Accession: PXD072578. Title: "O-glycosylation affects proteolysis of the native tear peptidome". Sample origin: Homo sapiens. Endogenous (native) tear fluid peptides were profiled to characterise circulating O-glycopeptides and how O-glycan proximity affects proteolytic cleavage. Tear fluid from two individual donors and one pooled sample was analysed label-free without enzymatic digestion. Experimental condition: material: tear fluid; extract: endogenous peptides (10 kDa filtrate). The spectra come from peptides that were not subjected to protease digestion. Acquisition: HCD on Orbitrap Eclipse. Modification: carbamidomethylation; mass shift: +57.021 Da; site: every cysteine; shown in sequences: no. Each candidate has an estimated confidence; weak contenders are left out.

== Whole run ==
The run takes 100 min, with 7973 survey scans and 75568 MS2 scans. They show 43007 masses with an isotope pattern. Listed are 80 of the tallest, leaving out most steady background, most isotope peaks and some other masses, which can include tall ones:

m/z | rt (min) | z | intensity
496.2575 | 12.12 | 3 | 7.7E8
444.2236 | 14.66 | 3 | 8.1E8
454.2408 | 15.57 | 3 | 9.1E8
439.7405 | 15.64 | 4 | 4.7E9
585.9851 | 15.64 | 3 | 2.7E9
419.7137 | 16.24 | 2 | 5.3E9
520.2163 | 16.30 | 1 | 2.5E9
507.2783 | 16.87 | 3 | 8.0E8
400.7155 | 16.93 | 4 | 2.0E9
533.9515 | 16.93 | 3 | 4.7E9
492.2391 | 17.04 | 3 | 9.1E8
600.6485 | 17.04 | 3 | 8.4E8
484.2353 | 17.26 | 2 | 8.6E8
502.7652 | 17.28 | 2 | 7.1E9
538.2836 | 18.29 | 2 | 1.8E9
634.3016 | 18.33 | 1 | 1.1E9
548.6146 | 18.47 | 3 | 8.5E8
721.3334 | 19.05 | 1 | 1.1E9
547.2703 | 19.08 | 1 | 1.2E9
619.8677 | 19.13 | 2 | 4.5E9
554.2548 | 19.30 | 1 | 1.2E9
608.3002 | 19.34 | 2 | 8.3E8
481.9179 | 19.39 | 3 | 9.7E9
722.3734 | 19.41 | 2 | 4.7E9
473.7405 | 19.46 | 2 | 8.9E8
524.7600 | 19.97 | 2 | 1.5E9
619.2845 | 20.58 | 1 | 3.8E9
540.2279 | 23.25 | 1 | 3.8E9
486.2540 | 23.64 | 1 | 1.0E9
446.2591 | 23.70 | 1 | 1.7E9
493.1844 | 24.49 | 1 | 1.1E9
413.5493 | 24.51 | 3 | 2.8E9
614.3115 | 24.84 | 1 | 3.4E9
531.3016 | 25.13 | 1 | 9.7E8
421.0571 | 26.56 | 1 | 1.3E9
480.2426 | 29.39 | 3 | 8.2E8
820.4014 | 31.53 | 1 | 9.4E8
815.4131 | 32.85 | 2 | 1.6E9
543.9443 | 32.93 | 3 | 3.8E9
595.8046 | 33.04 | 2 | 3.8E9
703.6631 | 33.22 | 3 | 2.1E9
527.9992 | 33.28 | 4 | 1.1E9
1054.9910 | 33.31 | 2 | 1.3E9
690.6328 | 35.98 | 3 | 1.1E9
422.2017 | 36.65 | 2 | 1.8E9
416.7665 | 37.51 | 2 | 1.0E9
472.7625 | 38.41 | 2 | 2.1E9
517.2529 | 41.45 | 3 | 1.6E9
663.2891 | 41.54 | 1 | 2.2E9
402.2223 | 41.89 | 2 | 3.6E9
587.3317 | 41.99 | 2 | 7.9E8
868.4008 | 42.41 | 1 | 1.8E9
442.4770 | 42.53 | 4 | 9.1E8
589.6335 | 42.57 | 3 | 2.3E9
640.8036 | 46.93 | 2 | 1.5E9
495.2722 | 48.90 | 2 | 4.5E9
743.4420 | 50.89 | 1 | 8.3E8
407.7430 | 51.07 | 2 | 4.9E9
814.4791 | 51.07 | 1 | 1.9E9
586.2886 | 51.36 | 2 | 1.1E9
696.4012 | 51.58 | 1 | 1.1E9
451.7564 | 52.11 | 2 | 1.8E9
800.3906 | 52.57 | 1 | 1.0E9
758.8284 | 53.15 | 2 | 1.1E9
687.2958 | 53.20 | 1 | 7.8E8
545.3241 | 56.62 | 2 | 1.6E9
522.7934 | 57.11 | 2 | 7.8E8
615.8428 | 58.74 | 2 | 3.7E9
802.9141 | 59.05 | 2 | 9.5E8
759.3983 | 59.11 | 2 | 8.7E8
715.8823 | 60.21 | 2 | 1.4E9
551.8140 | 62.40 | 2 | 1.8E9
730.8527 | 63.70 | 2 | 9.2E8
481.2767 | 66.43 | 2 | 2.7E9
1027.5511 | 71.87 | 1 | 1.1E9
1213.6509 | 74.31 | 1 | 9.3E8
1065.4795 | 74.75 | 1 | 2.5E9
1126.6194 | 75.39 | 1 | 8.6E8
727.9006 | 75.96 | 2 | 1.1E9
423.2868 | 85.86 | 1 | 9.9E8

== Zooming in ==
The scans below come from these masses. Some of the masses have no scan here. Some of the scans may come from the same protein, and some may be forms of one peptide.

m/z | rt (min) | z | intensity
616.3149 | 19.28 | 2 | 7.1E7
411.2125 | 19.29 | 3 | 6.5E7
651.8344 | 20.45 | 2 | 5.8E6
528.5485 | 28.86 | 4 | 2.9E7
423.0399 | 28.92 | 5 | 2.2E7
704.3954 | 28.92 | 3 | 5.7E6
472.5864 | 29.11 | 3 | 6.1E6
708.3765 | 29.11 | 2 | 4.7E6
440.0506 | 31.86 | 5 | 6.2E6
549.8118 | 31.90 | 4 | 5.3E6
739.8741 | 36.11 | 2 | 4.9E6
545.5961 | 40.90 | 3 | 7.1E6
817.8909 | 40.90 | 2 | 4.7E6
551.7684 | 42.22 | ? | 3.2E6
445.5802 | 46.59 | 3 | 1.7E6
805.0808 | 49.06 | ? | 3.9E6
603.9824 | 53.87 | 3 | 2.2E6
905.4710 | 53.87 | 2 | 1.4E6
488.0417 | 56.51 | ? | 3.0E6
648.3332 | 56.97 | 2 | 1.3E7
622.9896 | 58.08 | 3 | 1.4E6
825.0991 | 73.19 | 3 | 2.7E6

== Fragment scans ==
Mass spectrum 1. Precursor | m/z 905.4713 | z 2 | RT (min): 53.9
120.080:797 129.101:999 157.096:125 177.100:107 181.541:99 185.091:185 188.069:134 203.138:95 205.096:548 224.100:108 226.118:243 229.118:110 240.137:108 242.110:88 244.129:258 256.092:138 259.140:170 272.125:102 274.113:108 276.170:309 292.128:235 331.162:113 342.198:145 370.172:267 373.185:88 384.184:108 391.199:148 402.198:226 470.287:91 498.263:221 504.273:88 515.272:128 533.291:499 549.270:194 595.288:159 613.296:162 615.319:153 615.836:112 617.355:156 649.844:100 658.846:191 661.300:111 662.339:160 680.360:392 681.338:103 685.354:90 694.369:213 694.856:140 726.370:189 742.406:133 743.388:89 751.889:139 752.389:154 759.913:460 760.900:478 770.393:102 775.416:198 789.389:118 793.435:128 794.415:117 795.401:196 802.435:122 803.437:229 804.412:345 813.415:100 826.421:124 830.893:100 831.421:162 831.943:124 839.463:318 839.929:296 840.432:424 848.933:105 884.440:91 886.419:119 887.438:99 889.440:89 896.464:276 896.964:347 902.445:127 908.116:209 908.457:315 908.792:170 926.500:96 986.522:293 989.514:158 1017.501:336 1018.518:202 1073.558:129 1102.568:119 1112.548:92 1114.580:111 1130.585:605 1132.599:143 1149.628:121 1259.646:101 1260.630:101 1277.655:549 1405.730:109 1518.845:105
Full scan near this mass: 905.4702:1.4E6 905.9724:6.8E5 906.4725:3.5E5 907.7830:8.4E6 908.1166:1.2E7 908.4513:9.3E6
Ions assigned: 120.080: imm(F); 1130.585: b11; 1277.655: b12; 205.096: b2; 533.291: y5; 760.900: b14^2; 759.913: y14^2; 840.432: b16^2 M+1; 680.360: y6; 896.964: precursor-NH3^2; 804.412: b15^2; 1017.501: b10; 276.170: internal FK; 839.929: b16^2; 896.464: precursor-H2O^2; 370.172: internal PSGQ; 244.129: internal KD; 292.128: b3; 803.437: y15^2; 402.198: internal KDSA; 694.369: b13-H2O^2; 795.401: b15-H2O^2; 185.091: internal SP; 831.421: b16-NH3^2; 613.296: internal PSGQKD; 662.339: y6-H2O; 752.389: b14-NH3^2; 391.199: internal FKD; 694.856: b13-NH3^2; 751.889: b14-H2O^2; 793.435: y7; 157.096: internal SP-CO; 831.943: y16^2; 1149.628: y10; 886.419: b9-H2O; 789.389: b8; 794.415: y15-H2O^2; 331.162: internal KDS; 661.300: b7; 229.118: internal DL; 1405.730: b13; 177.100: a2; 1518.845: y14; 272.125: internal SPS; 1259.646: b12-H2O; 1260.630: b12-NH3; 203.138: y2
Suggested sequence: FGSPSGQKDLLFKDSAI (99%)
From: Lactotransferrin (LTF, P02788)

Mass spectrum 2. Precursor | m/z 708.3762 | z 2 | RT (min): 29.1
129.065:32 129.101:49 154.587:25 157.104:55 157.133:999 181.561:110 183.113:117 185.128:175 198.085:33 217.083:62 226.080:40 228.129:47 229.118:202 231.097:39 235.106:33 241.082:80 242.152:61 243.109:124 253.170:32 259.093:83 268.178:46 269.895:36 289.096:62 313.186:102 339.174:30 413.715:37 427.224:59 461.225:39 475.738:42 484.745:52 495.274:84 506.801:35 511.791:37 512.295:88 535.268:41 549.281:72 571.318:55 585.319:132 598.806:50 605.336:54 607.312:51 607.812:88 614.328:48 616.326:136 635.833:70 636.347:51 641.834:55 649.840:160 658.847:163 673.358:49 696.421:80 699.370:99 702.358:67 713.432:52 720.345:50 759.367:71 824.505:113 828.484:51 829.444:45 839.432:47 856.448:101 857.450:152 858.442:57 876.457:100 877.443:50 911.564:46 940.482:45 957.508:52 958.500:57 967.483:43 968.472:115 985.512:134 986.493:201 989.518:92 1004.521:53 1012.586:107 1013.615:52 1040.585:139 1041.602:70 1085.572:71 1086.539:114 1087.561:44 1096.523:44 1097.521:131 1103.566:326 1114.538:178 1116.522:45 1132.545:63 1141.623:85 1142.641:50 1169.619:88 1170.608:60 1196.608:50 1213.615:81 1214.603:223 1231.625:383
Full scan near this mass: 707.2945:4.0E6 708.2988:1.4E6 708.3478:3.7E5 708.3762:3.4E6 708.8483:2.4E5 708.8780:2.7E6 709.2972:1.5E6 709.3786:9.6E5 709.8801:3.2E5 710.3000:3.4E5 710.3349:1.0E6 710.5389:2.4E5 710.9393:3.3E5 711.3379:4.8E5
Ions assigned: 157.133: a2; 1231.625: y10; 1103.566: y9; 1214.603: y10-NH3; 229.118: y2-H2O; 185.128: b2; 649.840: b11^2; 1040.585: b9; 616.326: y10^2; 585.319: b10^2; 243.109: internal QN; 1086.539: y9-NH3; 824.505: b7; 1012.586: a9; 313.186: b3; 876.457: y7; 699.370: precursor-H2O^2; 989.518: y8; 1169.619: b10; 512.295: internal QNLR; 607.812: y10-NH3^2; 495.274: y8^2; 259.093: internal EE; 1213.615: y10-H2O; 696.421: b6; 241.082: internal EE-H2O; 1085.572: y9-H2O; 217.083: internal SE; 242.152: internal IQ; 427.224: b4; 858.442: y7-H2O; 607.312: y10-H2O^2; 720.345: y6; 231.097: internal EE-CO; 511.791: b9-H2O^2
Suggested sequence: AIQNLRKSEEEV (99%)
From: Lactotransferrin (LTF, P02788)

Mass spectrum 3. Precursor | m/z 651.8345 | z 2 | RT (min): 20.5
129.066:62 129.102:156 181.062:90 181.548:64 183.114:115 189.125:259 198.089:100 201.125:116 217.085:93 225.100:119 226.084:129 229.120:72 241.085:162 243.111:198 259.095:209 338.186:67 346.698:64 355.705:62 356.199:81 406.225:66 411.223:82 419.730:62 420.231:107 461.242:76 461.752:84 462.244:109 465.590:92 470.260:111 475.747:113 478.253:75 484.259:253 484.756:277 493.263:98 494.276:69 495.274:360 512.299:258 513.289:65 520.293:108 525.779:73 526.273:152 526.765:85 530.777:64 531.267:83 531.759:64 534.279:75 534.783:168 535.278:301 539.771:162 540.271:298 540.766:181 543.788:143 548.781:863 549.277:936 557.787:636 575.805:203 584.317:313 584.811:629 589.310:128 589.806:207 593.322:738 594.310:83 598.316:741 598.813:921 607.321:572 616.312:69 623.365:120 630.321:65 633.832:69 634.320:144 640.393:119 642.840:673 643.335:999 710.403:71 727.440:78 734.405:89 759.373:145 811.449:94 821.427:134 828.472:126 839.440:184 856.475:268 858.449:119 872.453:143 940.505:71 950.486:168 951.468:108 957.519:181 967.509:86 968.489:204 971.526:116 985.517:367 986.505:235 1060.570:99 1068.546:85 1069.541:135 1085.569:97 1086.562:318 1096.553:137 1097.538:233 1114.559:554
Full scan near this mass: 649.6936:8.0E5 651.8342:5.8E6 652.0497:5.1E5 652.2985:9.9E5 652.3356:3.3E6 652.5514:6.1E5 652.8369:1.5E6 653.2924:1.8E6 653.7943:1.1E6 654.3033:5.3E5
Ions assigned: 643.335: precursor-NH3^2; 549.277: b9-NH3^2; 598.813: b10-NH3^2; 548.781: b9-H2O^2; 598.316: b10-H2O^2; 642.840: precursor-H2O^2; 557.787: b9^2; 607.321: b10^2; 1114.559: b9; 985.517: b8; 495.274: b4-NH3; 1086.562: a9; 484.756: b8-NH3^2; 856.475: b7; 189.125: y2; 512.299: b4; 484.259: b8-H2O^2; 1097.538: b9-NH3; 259.095: internal EE; 968.489: b8-NH3; 243.111: b2; 839.440: b7-NH3; 957.519: a8; 241.085: internal EE-H2O; 1096.553: b9-H2O; 226.084: b2-NH3; 828.472: a7; 623.365: b5-NH3; 640.393: b5; 225.100: b2-H2O; 201.125: internal EV-CO; 420.231: b7-NH3^2; 1060.570: y9; 493.263: b8^2; 217.085: internal SE; 967.509: b8-H2O; 356.199: b3; 727.440: b6; 229.120: internal EV; 710.403: b6-NH3; 494.276: b4-H2O; 338.186: b3-H2O; 530.777: y9^2; 355.705: b6-NH3^2; 419.730: b7-H2O^2
Suggested sequence: QNLRKSEEEVA (99%)
From: Lactotransferrin (LTF, P02788)

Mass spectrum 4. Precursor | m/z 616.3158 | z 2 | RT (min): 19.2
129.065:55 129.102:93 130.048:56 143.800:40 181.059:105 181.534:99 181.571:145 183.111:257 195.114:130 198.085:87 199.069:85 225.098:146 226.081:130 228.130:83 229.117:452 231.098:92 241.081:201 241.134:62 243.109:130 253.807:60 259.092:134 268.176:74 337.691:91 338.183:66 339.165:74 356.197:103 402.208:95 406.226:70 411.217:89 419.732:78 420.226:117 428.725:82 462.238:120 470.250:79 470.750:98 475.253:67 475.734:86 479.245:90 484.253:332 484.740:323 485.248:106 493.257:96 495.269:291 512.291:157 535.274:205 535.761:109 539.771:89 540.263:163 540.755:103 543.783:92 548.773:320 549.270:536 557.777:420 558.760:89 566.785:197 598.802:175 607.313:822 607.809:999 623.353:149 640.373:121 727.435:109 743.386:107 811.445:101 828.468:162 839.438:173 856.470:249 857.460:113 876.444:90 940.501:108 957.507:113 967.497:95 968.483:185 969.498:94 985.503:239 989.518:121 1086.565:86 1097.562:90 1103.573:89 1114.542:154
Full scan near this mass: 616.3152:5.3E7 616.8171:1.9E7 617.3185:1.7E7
Compared with scan 3, the neutral mass is about 71.04 Da lighter. Recurring here: that scan's b3, b4, b6, b7, b8, b8^2, b9 and b9^2. Moved by the same mass, divided by the ion's charge: that scan's y9 to 989.518 (y8 here), y9^2 to 495.269 (y8^2 here).
Ions assigned: 607.809: precursor-NH3^2; 607.313: precursor-H2O^2; 549.270: b9-NH3^2; 229.117: y2-H2O; 557.777: b9^2; 484.253: b8-H2O^2; 484.740: b8-NH3^2; 548.773: b9-H2O^2; 495.269: y8^2; 856.470: b7; 985.503: b8; 241.081: internal EE-H2O; 968.483: b8-NH3; 839.438: b7-NH3; 828.468: a7; 512.291: b4; 1114.542: b9; 623.353: b5-NH3; 225.098: b2-H2O; 259.092: internal EE; 243.109: b2; 226.081: b2-NH3; 989.518: y8; 420.226: b7-NH3^2; 957.507: a8; 727.435: b6; 356.197: b3; 493.257: b8^2; 967.497: b8-H2O; 543.783: y9-NH3^2; 231.098: internal EE-CO; 876.444: y7; 1103.573: y9; 419.732: b7-H2O^2; 339.165: b3-NH3; 338.183: b3-H2O
Suggested sequence: QNLRKSEEEV (99%)
From: Lactotransferrin (LTF, P02788)

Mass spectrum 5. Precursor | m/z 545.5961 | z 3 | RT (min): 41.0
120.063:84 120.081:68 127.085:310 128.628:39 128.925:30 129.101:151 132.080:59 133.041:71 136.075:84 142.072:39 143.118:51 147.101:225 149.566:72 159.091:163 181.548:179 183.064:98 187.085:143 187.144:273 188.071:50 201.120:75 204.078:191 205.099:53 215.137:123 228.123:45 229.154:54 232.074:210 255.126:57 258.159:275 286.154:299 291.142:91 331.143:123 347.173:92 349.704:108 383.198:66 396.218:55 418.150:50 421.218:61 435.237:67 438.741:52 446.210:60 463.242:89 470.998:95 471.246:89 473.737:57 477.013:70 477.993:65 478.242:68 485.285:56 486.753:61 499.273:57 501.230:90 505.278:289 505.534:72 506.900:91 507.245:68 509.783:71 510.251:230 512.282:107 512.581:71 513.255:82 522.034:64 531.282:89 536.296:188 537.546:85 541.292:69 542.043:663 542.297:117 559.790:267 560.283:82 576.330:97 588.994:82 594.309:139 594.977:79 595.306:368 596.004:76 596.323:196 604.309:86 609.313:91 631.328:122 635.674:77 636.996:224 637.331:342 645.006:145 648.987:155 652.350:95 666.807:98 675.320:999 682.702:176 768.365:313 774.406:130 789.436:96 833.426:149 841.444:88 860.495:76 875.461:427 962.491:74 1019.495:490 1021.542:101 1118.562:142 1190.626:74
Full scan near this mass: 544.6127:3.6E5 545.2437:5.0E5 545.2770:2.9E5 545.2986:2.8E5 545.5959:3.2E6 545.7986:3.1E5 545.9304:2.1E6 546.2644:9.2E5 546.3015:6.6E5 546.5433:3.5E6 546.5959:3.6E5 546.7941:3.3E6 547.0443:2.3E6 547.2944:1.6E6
Ions assigned: 675.320: y11^2; 1019.495: y8; 595.306: y10^2; 768.365: y12^2; 286.154: b2; 258.159: a2; 559.790: y9^2; 510.251: y8^2; 159.091: imm(W); 833.426: y6; 1118.562: y9; 331.143: internal CAV; 666.807: y11-NH3^2; 576.330: y4; 463.242: y3; 962.491: y7; 446.210: y3-NH3
Suggested sequence: VWCAVGEQELRKC (99%)
From: Lactotransferrin (LTF, P02788)

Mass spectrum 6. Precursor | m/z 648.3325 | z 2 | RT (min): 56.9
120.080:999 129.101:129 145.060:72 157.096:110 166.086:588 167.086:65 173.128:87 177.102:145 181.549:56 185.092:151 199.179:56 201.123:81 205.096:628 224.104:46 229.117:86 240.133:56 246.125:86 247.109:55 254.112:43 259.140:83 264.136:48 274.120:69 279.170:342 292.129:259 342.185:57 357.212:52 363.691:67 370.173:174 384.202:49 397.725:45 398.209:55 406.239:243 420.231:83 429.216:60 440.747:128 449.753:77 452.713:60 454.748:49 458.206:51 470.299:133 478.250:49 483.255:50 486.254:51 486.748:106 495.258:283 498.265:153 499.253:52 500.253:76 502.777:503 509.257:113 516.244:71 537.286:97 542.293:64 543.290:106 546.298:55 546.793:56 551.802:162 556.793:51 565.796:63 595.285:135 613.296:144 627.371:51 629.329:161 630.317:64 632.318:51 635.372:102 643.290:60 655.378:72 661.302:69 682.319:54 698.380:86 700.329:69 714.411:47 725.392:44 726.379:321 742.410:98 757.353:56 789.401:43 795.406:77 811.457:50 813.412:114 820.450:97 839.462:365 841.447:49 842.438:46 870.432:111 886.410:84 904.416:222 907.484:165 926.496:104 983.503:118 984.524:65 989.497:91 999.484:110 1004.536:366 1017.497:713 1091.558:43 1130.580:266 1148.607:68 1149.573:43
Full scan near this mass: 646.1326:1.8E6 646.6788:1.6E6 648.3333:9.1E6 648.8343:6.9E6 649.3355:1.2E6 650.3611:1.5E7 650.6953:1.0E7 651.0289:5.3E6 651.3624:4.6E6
Compared with scan 1, the neutral mass is about 514.28 Da lighter. Recurring here: that scan's b2, b3, b7, b8, b10 and b11. Shifted by that mass, divided by the ion's charge: scan 1's y6 to 166.086 (y1 here), y14^2 to 502.777 (y9^2 here), y15^2 to 546.298 (y10^2 here).
Ions assigned: 120.080: imm(F); 1017.497: b10; 205.096: b2; 166.086: y1; 502.777: y9^2; 1004.536: y9; 279.170: y2; 1130.580: b11; 292.129: b3; 904.416: b9; 370.173: internal PSGQ; 907.484: y8; 498.265: internal PSGQK; 185.092: internal SP; 177.102: a2; 613.296: internal PSGQKD; 470.299: internal KDLL; 509.257: b10^2; 999.484: b10-H2O; 157.096: internal SP-CO; 635.372: y5; 820.450: y7; 537.286: y10-H2O^2; 229.117: internal DL; 886.410: b9-H2O; 201.123: internal DL-CO; 500.253: b10-H2O^2; 145.060: internal GS; 274.120: b3-H2O; 661.302: b7; 1148.607: y11; 565.796: b11^2; 452.713: b9^2; 643.290: b7-H2O; 546.298: y10^2; 357.212: internal KDL; 556.793: b11-H2O^2; 458.206: b5-H2O; 264.136: a3; 789.401: b8; 1091.558: y10
Suggested sequence: FGSPSGQKDLLF (99%)
From: Lactotransferrin (LTF, P02788)

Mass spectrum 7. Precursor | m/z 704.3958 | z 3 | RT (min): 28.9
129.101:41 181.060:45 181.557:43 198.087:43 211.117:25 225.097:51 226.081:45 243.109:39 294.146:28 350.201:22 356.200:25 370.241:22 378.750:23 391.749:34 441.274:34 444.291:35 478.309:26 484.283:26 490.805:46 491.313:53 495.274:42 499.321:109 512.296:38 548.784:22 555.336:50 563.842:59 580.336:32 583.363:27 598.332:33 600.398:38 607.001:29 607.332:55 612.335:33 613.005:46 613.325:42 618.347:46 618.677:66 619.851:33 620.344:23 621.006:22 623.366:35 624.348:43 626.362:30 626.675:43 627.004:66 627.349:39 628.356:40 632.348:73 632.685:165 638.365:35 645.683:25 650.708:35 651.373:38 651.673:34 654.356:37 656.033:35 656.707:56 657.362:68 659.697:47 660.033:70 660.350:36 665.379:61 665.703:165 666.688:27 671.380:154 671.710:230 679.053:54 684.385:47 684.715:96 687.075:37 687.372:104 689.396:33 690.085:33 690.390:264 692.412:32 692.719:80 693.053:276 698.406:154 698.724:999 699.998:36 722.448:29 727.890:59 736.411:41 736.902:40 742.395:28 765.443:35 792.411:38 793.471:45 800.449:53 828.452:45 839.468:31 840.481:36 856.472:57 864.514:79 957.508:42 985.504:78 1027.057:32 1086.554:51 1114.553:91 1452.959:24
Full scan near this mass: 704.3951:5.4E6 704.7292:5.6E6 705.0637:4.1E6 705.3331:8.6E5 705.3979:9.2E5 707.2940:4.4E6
Against scan 3, the neutral mass is about 808.51 Da heavier. Recurring here: scan 3's b2, b4, b7, b8 and b9.
Ions assigned: 698.724: precursor-NH3^3; 698.406: precursor-H2O^3; 499.321: y9^2; 1114.553: b9; 985.504: b8; 563.842: y10^2; 727.890: y13-NH3^2; 856.472: b7; 800.449: y14^2; 1086.554: a9; 225.097: b2-H2O; 555.336: y10-NH3^2; 684.385: y12-NH3^2; 490.805: y9-NH3^2; 226.081: b2-NH3; 957.508: a8; 495.274: b4-NH3; 736.411: y13^2; 628.356: y11^2; 243.109: b2; 512.296: b4; 600.398: y5; 444.291: y4; 623.366: b5-NH3; 441.274: y8-NH3^2; 619.851: y11-NH3^2; 583.363: y5-NH3; 378.750: y6^2; 370.241: y6-NH3^2
Suggested sequence: QNLRKSEEEVAARRARVV (99%)
From: Lactotransferrin (LTF, P02788)

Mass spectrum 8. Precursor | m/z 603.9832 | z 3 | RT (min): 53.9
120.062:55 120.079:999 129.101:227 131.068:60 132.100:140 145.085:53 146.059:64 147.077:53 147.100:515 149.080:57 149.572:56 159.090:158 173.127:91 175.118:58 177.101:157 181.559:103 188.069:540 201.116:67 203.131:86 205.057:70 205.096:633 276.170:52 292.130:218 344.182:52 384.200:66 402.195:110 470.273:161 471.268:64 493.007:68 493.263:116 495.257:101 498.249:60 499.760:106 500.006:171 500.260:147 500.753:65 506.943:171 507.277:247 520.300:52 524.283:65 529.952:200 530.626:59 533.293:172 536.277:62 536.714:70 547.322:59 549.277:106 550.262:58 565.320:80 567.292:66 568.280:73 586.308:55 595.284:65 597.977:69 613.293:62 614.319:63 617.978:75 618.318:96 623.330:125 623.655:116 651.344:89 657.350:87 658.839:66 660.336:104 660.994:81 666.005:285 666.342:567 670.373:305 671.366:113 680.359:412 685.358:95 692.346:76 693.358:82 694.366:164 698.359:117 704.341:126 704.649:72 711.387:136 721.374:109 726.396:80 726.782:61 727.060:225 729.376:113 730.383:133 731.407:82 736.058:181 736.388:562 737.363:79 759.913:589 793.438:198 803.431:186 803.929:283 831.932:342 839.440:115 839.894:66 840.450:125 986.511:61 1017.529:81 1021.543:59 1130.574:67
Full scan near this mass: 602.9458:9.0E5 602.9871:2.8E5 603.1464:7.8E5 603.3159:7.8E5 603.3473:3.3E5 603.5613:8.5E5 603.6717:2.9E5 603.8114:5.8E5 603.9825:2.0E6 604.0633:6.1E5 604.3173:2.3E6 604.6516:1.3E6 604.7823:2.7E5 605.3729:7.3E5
Same neutral mass as scan 1, at another charge and at about the same time. Shared peaks include scan 1's b3, b11, y5, y6, y7, y14^2, y15^2 and y16^2.
Ions assigned: 120.079: imm(F); 205.096: b2; 759.913: y14^2; 680.359: y6; 831.932: y16^2; 803.929: y15^2 M+1; 507.277: y14^3 M+1; 292.130: b3; 793.438: y7; 803.431: y15^2; 533.293: y5; 506.943: y14^3; 694.366: b13-H2O^2; 177.101: a2; 132.100: y1; 711.387: y13^2; 402.195: internal KDSA; 597.977: precursor-H2O^3; 1130.574: b11; 613.293: internal PSGQKD; 1021.543: y9
Suggested sequence: FGSPSGQKDLLFKDSAI (99%)
From: Lactotransferrin (LTF, P02788)

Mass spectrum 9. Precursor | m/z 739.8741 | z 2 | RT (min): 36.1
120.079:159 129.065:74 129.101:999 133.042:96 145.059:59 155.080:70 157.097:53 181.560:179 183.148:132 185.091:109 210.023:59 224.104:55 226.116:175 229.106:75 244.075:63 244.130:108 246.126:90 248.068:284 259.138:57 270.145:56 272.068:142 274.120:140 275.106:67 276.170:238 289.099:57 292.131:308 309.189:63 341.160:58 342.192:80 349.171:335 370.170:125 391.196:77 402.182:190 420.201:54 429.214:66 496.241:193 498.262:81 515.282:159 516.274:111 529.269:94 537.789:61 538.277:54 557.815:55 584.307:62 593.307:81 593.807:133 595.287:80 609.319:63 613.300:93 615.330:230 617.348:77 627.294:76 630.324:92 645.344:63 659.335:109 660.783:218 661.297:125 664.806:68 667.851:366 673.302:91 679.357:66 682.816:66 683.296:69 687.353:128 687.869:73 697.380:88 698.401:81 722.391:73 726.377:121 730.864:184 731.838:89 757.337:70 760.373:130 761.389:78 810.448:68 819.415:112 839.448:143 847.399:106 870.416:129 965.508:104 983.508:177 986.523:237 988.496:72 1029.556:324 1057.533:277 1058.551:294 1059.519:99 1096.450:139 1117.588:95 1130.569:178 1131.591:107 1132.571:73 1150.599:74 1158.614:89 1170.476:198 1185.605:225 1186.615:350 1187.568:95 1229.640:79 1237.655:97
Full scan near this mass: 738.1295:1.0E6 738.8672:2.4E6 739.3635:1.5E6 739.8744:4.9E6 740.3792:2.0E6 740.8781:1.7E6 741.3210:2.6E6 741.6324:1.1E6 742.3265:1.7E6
Ions assigned: 667.851: y12^2; 349.171: y3; 496.241: y4; 730.864: precursor-H2O^2; 1130.569: b11; 983.508: b10; 120.079: imm(F); 870.416: b9; 687.353: b13^2; 370.170: b8-H2O^2; 819.415: y7-H2O; 659.335: y12-NH3^2; 965.508: b10-H2O; 1237.655: y11; 498.262: internal PSGQK; 391.196: internal FKD; 1150.599: y10; 722.391: y6; 1132.571: y10-H2O; 757.337: b8; 609.319: y5; 145.059: b2; 224.104: b3-H2O
Suggested sequence: GSPSGQKDLLFKDS (99%)
From: Lactotransferrin (LTF, P02788)
Likely co-fragmented peptide: SCIKRDSPIQCI/2 at m/z 738.87, with 248.068: b2; 292.131: y2; 630.324: y5; 645.344: b5; 760.373: b6; 847.399: b7; 1057.533: b9

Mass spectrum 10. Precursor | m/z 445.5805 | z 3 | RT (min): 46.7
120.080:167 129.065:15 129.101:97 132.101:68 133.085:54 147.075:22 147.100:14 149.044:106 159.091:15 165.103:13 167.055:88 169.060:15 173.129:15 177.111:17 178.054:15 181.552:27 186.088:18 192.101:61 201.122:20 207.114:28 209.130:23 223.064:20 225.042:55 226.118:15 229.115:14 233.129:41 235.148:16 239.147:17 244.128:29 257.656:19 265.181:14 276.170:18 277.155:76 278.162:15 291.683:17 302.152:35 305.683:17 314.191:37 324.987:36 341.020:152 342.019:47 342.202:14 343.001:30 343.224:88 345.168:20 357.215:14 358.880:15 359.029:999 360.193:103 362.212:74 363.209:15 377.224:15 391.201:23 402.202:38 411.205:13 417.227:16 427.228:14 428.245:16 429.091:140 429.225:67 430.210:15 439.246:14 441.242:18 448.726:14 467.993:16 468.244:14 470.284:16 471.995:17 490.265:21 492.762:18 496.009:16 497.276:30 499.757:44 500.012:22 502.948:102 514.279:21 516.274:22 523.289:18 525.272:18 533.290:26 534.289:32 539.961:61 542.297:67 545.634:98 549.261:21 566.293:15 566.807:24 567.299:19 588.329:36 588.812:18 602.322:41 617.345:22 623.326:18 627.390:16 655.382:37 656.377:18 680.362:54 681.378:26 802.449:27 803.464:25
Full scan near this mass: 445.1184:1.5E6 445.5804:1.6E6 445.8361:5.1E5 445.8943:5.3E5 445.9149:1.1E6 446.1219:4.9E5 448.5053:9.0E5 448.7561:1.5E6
Compared with scan 8, this peptide measures about 475.21 Da lighter. Recurring here: that scan's y1, y5 and y6. Moved by the same mass: that scan's b11 to 655.382 (b6 here).
Ions assigned: 120.080: imm(F); 132.101: y1; 542.297: b5; 680.362: y6; 602.322: b11^2; 655.382: b6; 802.449: b7; 533.290: y5; 566.807: b10^2; 516.274: y5-NH3; 514.279: b9-H2O^2; 523.289: b9^2; 186.088: b2; 525.272: b5-NH3; 169.060: b2-NH3; 411.205: b4-H2O
Suggested sequence: GQKDLLFKDSAI (90%)
From: Lactotransferrin (LTF, P02788)

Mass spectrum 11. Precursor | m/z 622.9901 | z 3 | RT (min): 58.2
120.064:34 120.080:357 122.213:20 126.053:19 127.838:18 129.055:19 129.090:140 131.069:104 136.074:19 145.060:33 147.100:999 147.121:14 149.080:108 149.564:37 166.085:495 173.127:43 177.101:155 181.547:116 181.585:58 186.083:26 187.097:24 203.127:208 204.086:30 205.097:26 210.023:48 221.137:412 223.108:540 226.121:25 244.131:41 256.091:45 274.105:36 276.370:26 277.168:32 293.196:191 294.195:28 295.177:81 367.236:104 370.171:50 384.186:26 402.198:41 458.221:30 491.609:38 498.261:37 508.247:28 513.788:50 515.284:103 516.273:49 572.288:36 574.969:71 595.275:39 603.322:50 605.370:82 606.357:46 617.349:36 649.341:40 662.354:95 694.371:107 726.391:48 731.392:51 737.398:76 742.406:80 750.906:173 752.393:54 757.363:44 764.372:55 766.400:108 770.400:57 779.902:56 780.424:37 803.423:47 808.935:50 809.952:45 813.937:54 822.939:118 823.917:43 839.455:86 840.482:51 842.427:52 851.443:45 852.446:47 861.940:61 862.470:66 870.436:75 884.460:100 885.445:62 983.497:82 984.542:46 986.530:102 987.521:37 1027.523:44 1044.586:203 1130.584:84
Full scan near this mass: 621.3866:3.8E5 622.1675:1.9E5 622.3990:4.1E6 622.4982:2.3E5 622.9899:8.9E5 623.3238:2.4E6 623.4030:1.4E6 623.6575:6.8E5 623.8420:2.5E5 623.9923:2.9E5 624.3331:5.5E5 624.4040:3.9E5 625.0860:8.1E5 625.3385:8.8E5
Against scan 9, the neutral mass is about 388.21 Da heavier. Shared peaks include that scan's b2, b9, b10 and b11. Moved by the same mass, divided by the ion's charge: that scan's y4 to 884.460 (y8 here), y12^2 to 861.940 (y16^2 here).
Ions assigned: 223.108: y2; 166.085: y1; 120.080: imm(F); 822.939: b16^2; 766.400: b15^2; 884.460: y8; 1130.584: b11; 983.497: b10; 870.436: b9; 574.969: y16^3; 861.940: y16^2; 813.937: b16-H2O^2; 842.427: b17-H2O^2; 370.171: b8-H2O^2; 256.091: internal DSA-H2O; 851.443: b17^2; 402.198: internal KDSA; 274.105: internal DSA; 145.060: b2; 205.097: y2-H2O
Suggested sequence: GSPSGQKDLLFKDSAIGF (90%)
From: Lactotransferrin (LTF, P02788)

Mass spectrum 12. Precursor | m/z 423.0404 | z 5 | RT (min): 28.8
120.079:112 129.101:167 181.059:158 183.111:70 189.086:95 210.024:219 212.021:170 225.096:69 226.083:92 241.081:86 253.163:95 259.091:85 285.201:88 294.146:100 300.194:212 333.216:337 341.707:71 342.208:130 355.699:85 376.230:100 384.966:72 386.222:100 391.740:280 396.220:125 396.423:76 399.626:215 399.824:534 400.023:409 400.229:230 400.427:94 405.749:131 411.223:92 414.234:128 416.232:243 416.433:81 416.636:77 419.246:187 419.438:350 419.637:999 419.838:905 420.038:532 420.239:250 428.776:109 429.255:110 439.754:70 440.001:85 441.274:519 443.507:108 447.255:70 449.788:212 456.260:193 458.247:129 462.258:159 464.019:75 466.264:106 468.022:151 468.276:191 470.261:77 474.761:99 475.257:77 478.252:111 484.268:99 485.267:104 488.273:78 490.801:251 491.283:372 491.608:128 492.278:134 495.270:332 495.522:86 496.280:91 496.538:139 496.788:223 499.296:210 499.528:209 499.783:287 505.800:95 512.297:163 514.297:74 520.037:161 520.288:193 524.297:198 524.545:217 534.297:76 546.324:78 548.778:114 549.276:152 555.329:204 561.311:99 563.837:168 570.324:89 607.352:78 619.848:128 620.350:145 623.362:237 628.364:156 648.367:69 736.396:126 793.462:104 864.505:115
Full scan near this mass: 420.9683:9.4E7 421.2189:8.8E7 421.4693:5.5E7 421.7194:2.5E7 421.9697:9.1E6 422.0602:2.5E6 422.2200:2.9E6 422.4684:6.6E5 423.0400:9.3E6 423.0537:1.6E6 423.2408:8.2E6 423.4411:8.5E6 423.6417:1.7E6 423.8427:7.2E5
Same neutral mass as scan 7, in a different charge state and at about the same time. Shared peaks include that scan's b4, y10^2, y11^2 and y13^2.
Ions assigned: 419.637: precursor-NH3^5; 419.838: precursor-NH3^5 M+1; 420.038: precursor-NH3^5 M+2; 441.274: y8-NH3^2; 419.438: precursor-H2O^5; 333.216: y9^3; 495.270: b4-NH3; 490.801: y9-NH3^2; 420.239: precursor-NH3^5 M+3; 623.362: b5-NH3; 449.788: y8^2; 300.194: y8^3; 555.329: y10-NH3^2; 419.246: y11^3; 563.837: y10^2; 512.297: b4; 462.258: y12^3; 628.364: y11^2; 549.276: b9-H2O^2 M+1; 620.350: y11-NH3^2 M+1; 405.749: y7-NH3^2; 619.848: y11-NH3^2; 736.396: y13^2; 548.778: b9-H2O^2; 376.230: y10^3; 226.083: b2-NH3; 355.699: b6-NH3^2; 225.096: b2-H2O
Suggested sequence: QNLRKSEEEVAARRARVV (90%)
From: Lactotransferrin (LTF, P02788)

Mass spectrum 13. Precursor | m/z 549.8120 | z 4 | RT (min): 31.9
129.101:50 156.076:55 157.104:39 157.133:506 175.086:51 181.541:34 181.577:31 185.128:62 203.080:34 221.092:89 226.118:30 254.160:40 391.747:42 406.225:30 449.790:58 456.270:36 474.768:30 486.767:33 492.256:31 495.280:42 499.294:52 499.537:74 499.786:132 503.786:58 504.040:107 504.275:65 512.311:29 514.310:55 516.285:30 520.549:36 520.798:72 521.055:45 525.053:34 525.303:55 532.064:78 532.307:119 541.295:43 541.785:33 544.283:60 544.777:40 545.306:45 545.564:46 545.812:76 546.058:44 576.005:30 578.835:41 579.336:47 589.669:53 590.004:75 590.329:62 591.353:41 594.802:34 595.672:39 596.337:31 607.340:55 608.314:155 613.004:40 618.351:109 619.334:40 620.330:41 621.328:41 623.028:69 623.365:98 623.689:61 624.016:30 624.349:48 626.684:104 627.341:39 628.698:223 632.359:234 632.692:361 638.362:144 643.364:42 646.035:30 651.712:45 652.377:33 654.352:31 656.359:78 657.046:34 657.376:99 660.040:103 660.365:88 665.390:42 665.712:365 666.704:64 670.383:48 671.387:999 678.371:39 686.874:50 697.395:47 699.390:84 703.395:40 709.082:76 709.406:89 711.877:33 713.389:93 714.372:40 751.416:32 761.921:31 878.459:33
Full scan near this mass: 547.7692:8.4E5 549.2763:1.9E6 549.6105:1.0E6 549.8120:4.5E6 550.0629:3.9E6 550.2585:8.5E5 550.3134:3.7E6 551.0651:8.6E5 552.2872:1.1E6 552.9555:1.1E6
Ions assigned: 671.387: y17^3; 157.133: a2; 628.698: y16^3; 504.040: y17^4 M+1; 699.390: b12^2; 709.082: y18^3; 545.812: precursor-NH3^4 M+1; 520.798: b9^2; 185.128: b2; 503.786: y17^4; 449.790: y8^2; 514.310: y9^2; 686.874: y12^2; 579.336: y10^2 M+1; 545.564: precursor-NH3^4; 545.306: precursor-H2O^4; 546.058: precursor-NH3^4 M+2; 391.747: y7-NH3^2; 643.364: y11^2; 578.835: y10^2; 678.371: y12-NH3^2; 456.270: b8^2
Suggested sequence: AIQNLRKSEEEVAARRARV (90%)
From: Lactotransferrin (LTF, P02788)

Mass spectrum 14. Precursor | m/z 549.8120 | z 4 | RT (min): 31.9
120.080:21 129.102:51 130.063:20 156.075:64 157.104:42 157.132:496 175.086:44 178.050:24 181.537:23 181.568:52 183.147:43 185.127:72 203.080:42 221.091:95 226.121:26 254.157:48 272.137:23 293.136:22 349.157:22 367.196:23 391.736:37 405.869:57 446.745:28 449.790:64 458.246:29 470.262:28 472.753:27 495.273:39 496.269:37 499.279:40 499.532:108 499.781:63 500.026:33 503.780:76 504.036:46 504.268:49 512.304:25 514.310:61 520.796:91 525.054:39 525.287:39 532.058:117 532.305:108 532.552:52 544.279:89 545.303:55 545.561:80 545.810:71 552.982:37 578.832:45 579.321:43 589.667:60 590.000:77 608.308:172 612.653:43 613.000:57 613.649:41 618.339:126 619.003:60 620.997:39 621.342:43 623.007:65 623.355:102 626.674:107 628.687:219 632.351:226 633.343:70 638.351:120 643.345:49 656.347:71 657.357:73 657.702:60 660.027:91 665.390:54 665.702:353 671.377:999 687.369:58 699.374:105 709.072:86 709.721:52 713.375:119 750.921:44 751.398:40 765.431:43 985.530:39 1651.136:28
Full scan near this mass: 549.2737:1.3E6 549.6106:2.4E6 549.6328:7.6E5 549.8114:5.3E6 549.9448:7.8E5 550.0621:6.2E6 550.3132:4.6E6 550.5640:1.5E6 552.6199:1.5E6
Same precursor as scan 13 and at about the same time. Shared peaks include scan 13's b12^2, y8^2, y9^2, y10^2, y16^3, y17^3, y17^4 and y18^3.
Ions assigned: 671.377: y17^3; 157.132: a2; 628.687: y16^3; 532.058: y18^4; 532.305: y18^4 M+1; 699.374: b12^2; 520.796: b9^2; 709.072: y18^3; 545.561: precursor-NH3^4; 503.780: y17^4; 185.127: b2; 545.810: precursor-NH3^4 M+1; 449.790: y8^2; 514.310: y9^2; 545.303: precursor-H2O^4; 532.552: y18^4 M+2; 643.345: y11^2; 504.036: y17^4 M+1; 578.832: y10^2; 750.921: y13^2; 552.982: y14^3; 391.736: y7-NH3^2; 458.246: y12^3
Suggested sequence: AIQNLRKSEEEVAARRARV (99%)
From: Lactotransferrin (LTF, P02788)

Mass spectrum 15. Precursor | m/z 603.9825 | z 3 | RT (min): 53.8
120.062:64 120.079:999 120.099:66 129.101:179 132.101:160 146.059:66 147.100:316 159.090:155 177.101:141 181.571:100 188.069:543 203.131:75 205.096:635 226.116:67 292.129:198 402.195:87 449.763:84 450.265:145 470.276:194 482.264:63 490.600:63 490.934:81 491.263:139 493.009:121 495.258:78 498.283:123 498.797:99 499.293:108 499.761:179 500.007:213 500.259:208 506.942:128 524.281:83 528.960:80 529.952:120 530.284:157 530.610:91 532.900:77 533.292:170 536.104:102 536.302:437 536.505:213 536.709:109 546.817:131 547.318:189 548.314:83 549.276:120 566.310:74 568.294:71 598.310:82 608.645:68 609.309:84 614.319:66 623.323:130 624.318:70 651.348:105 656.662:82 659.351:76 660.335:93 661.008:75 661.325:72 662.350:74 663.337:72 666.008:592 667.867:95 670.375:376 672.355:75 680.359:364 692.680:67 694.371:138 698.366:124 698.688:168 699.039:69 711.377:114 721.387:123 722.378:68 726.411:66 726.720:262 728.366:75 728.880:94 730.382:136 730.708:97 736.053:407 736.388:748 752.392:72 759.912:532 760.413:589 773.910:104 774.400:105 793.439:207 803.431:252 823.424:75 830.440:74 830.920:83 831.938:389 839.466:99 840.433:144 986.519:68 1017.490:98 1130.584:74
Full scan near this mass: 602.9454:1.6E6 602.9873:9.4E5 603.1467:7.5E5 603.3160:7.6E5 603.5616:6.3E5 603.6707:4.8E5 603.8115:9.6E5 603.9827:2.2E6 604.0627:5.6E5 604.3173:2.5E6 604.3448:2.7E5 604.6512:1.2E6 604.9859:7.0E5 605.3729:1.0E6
The same precursor as scan 8 and at about the same time. Shared peaks include scan 8's y5, y6, y7, y13^2, y14^2, y14^3, y15^2 and y16^2.
Ions assigned: 120.079: imm(F); 205.096: b2; 760.413: y14^2 M+1; 759.912: y14^2; 831.938: y16^2; 680.359: y6; 803.431: y15^2; 793.439: y7; 292.129: b3; 533.292: y5; 132.101: y1; 177.101: a2; 694.371: b13-H2O^2; 506.942: y14^3; 711.377: y13^2; 1017.490: b10; 667.867: y12^2; 402.195: internal KDSA; 830.920: b16-H2O^2; 598.310: precursor-NH3^3; 659.351: y12-NH3^2; 823.424: y16-NH3^2; 662.350: y6-H2O; 1130.584: b11; 663.337: y6-NH3
Suggested sequence: FGSPSGQKDLLFKDSAI (99%)
From: Lactotransferrin (LTF, P02788)

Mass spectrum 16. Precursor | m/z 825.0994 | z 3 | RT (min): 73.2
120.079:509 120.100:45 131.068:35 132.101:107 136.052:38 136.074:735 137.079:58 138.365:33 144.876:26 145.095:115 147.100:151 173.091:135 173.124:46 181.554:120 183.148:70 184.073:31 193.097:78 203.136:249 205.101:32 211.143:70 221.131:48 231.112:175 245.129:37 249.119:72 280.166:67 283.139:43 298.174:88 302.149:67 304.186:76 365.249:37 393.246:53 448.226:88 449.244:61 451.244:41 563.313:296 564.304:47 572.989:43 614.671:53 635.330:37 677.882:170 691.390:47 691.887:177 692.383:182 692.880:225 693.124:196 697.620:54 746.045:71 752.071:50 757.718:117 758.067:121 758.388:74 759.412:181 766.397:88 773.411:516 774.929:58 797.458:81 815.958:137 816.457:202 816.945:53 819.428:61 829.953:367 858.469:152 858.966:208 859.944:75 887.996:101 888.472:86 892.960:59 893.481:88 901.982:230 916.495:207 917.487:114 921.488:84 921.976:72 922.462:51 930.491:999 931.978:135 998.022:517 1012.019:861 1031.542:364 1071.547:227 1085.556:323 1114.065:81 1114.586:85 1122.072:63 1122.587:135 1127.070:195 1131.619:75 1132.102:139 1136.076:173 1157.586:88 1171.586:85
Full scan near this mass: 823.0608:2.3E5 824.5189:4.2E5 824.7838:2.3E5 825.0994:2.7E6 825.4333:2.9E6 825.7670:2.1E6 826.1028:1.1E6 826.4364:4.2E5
Ions assigned: 930.491: b18^2; 1012.019: b19^2; 136.074: imm(Y); 773.411: b14^2; 120.079: imm(F); 829.953: b15^2; 1085.556: b20^2; 563.313: b10^2; 203.136: y2; 901.982: b17^2; 692.880: b13^2 M+2; 858.966: b16^2 M+1; 1127.070: b21-H2O^2; 692.383: b13^2 M+1; 691.887: b13^2; 1136.076: b21^2; 858.469: b16^2; 173.091: internal TA; 145.095: internal TA-CO; 132.101: y1; 893.481: b17-NH3^2; 448.226: b4; 1171.586: b22^2; 921.488: b18-H2O^2; 304.186: y3; 921.976: b18-NH3^2; 819.428: precursor-NH3^3; 892.960: b17-H2O^2; 137.079: imm(Y) M+1; 635.330: b12^2
Suggested sequence: GFSRVPPRIDSGLYLGSGYFTAI (99%)
From: Lactotransferrin (LTF, P02788)

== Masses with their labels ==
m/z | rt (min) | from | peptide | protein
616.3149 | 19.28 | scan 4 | QNLRKSEEEV | LTF
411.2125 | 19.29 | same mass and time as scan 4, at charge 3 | QNLRKSEEEV | LTF
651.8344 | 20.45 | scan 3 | QNLRKSEEEVA | LTF
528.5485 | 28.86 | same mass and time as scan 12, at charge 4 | QNLRKSEEEVAARRARVV | LTF
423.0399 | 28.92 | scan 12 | QNLRKSEEEVAARRARVV | LTF
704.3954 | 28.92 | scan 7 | QNLRKSEEEVAARRARVV | LTF
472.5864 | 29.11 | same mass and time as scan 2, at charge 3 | AIQNLRKSEEEV | LTF
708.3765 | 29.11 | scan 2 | AIQNLRKSEEEV | LTF
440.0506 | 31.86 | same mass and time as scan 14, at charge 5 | AIQNLRKSEEEVAARRARV | LTF
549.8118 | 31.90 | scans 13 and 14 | AIQNLRKSEEEVAARRARV | LTF
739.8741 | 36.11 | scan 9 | GSPSGQKDLLFKDS | LTF
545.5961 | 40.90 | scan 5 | VWCAVGEQELRKC | LTF
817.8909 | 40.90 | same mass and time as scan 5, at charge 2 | VWCAVGEQELRKC | LTF
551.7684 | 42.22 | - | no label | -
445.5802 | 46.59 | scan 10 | GQKDLLFKDSAI | LTF
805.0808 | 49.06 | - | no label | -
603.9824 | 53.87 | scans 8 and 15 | FGSPSGQKDLLFKDSAI | LTF
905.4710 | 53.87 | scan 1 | FGSPSGQKDLLFKDSAI | LTF
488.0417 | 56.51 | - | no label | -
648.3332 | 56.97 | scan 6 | FGSPSGQKDLLF | LTF
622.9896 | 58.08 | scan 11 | GSPSGQKDLLFKDSAIGF | LTF
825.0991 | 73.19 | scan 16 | GFSRVPPRIDSGLYLGSGYFTAI | LTF

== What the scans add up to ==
- Scans 1, 2, 3, 4, 5, 6, 7, 8, 9, 10, 11, 12, 13, 14, 15 and 16: 12 peptides of Lactotransferrin (LTF, P02788). These scans cover residues 308-377 of its 710 residues.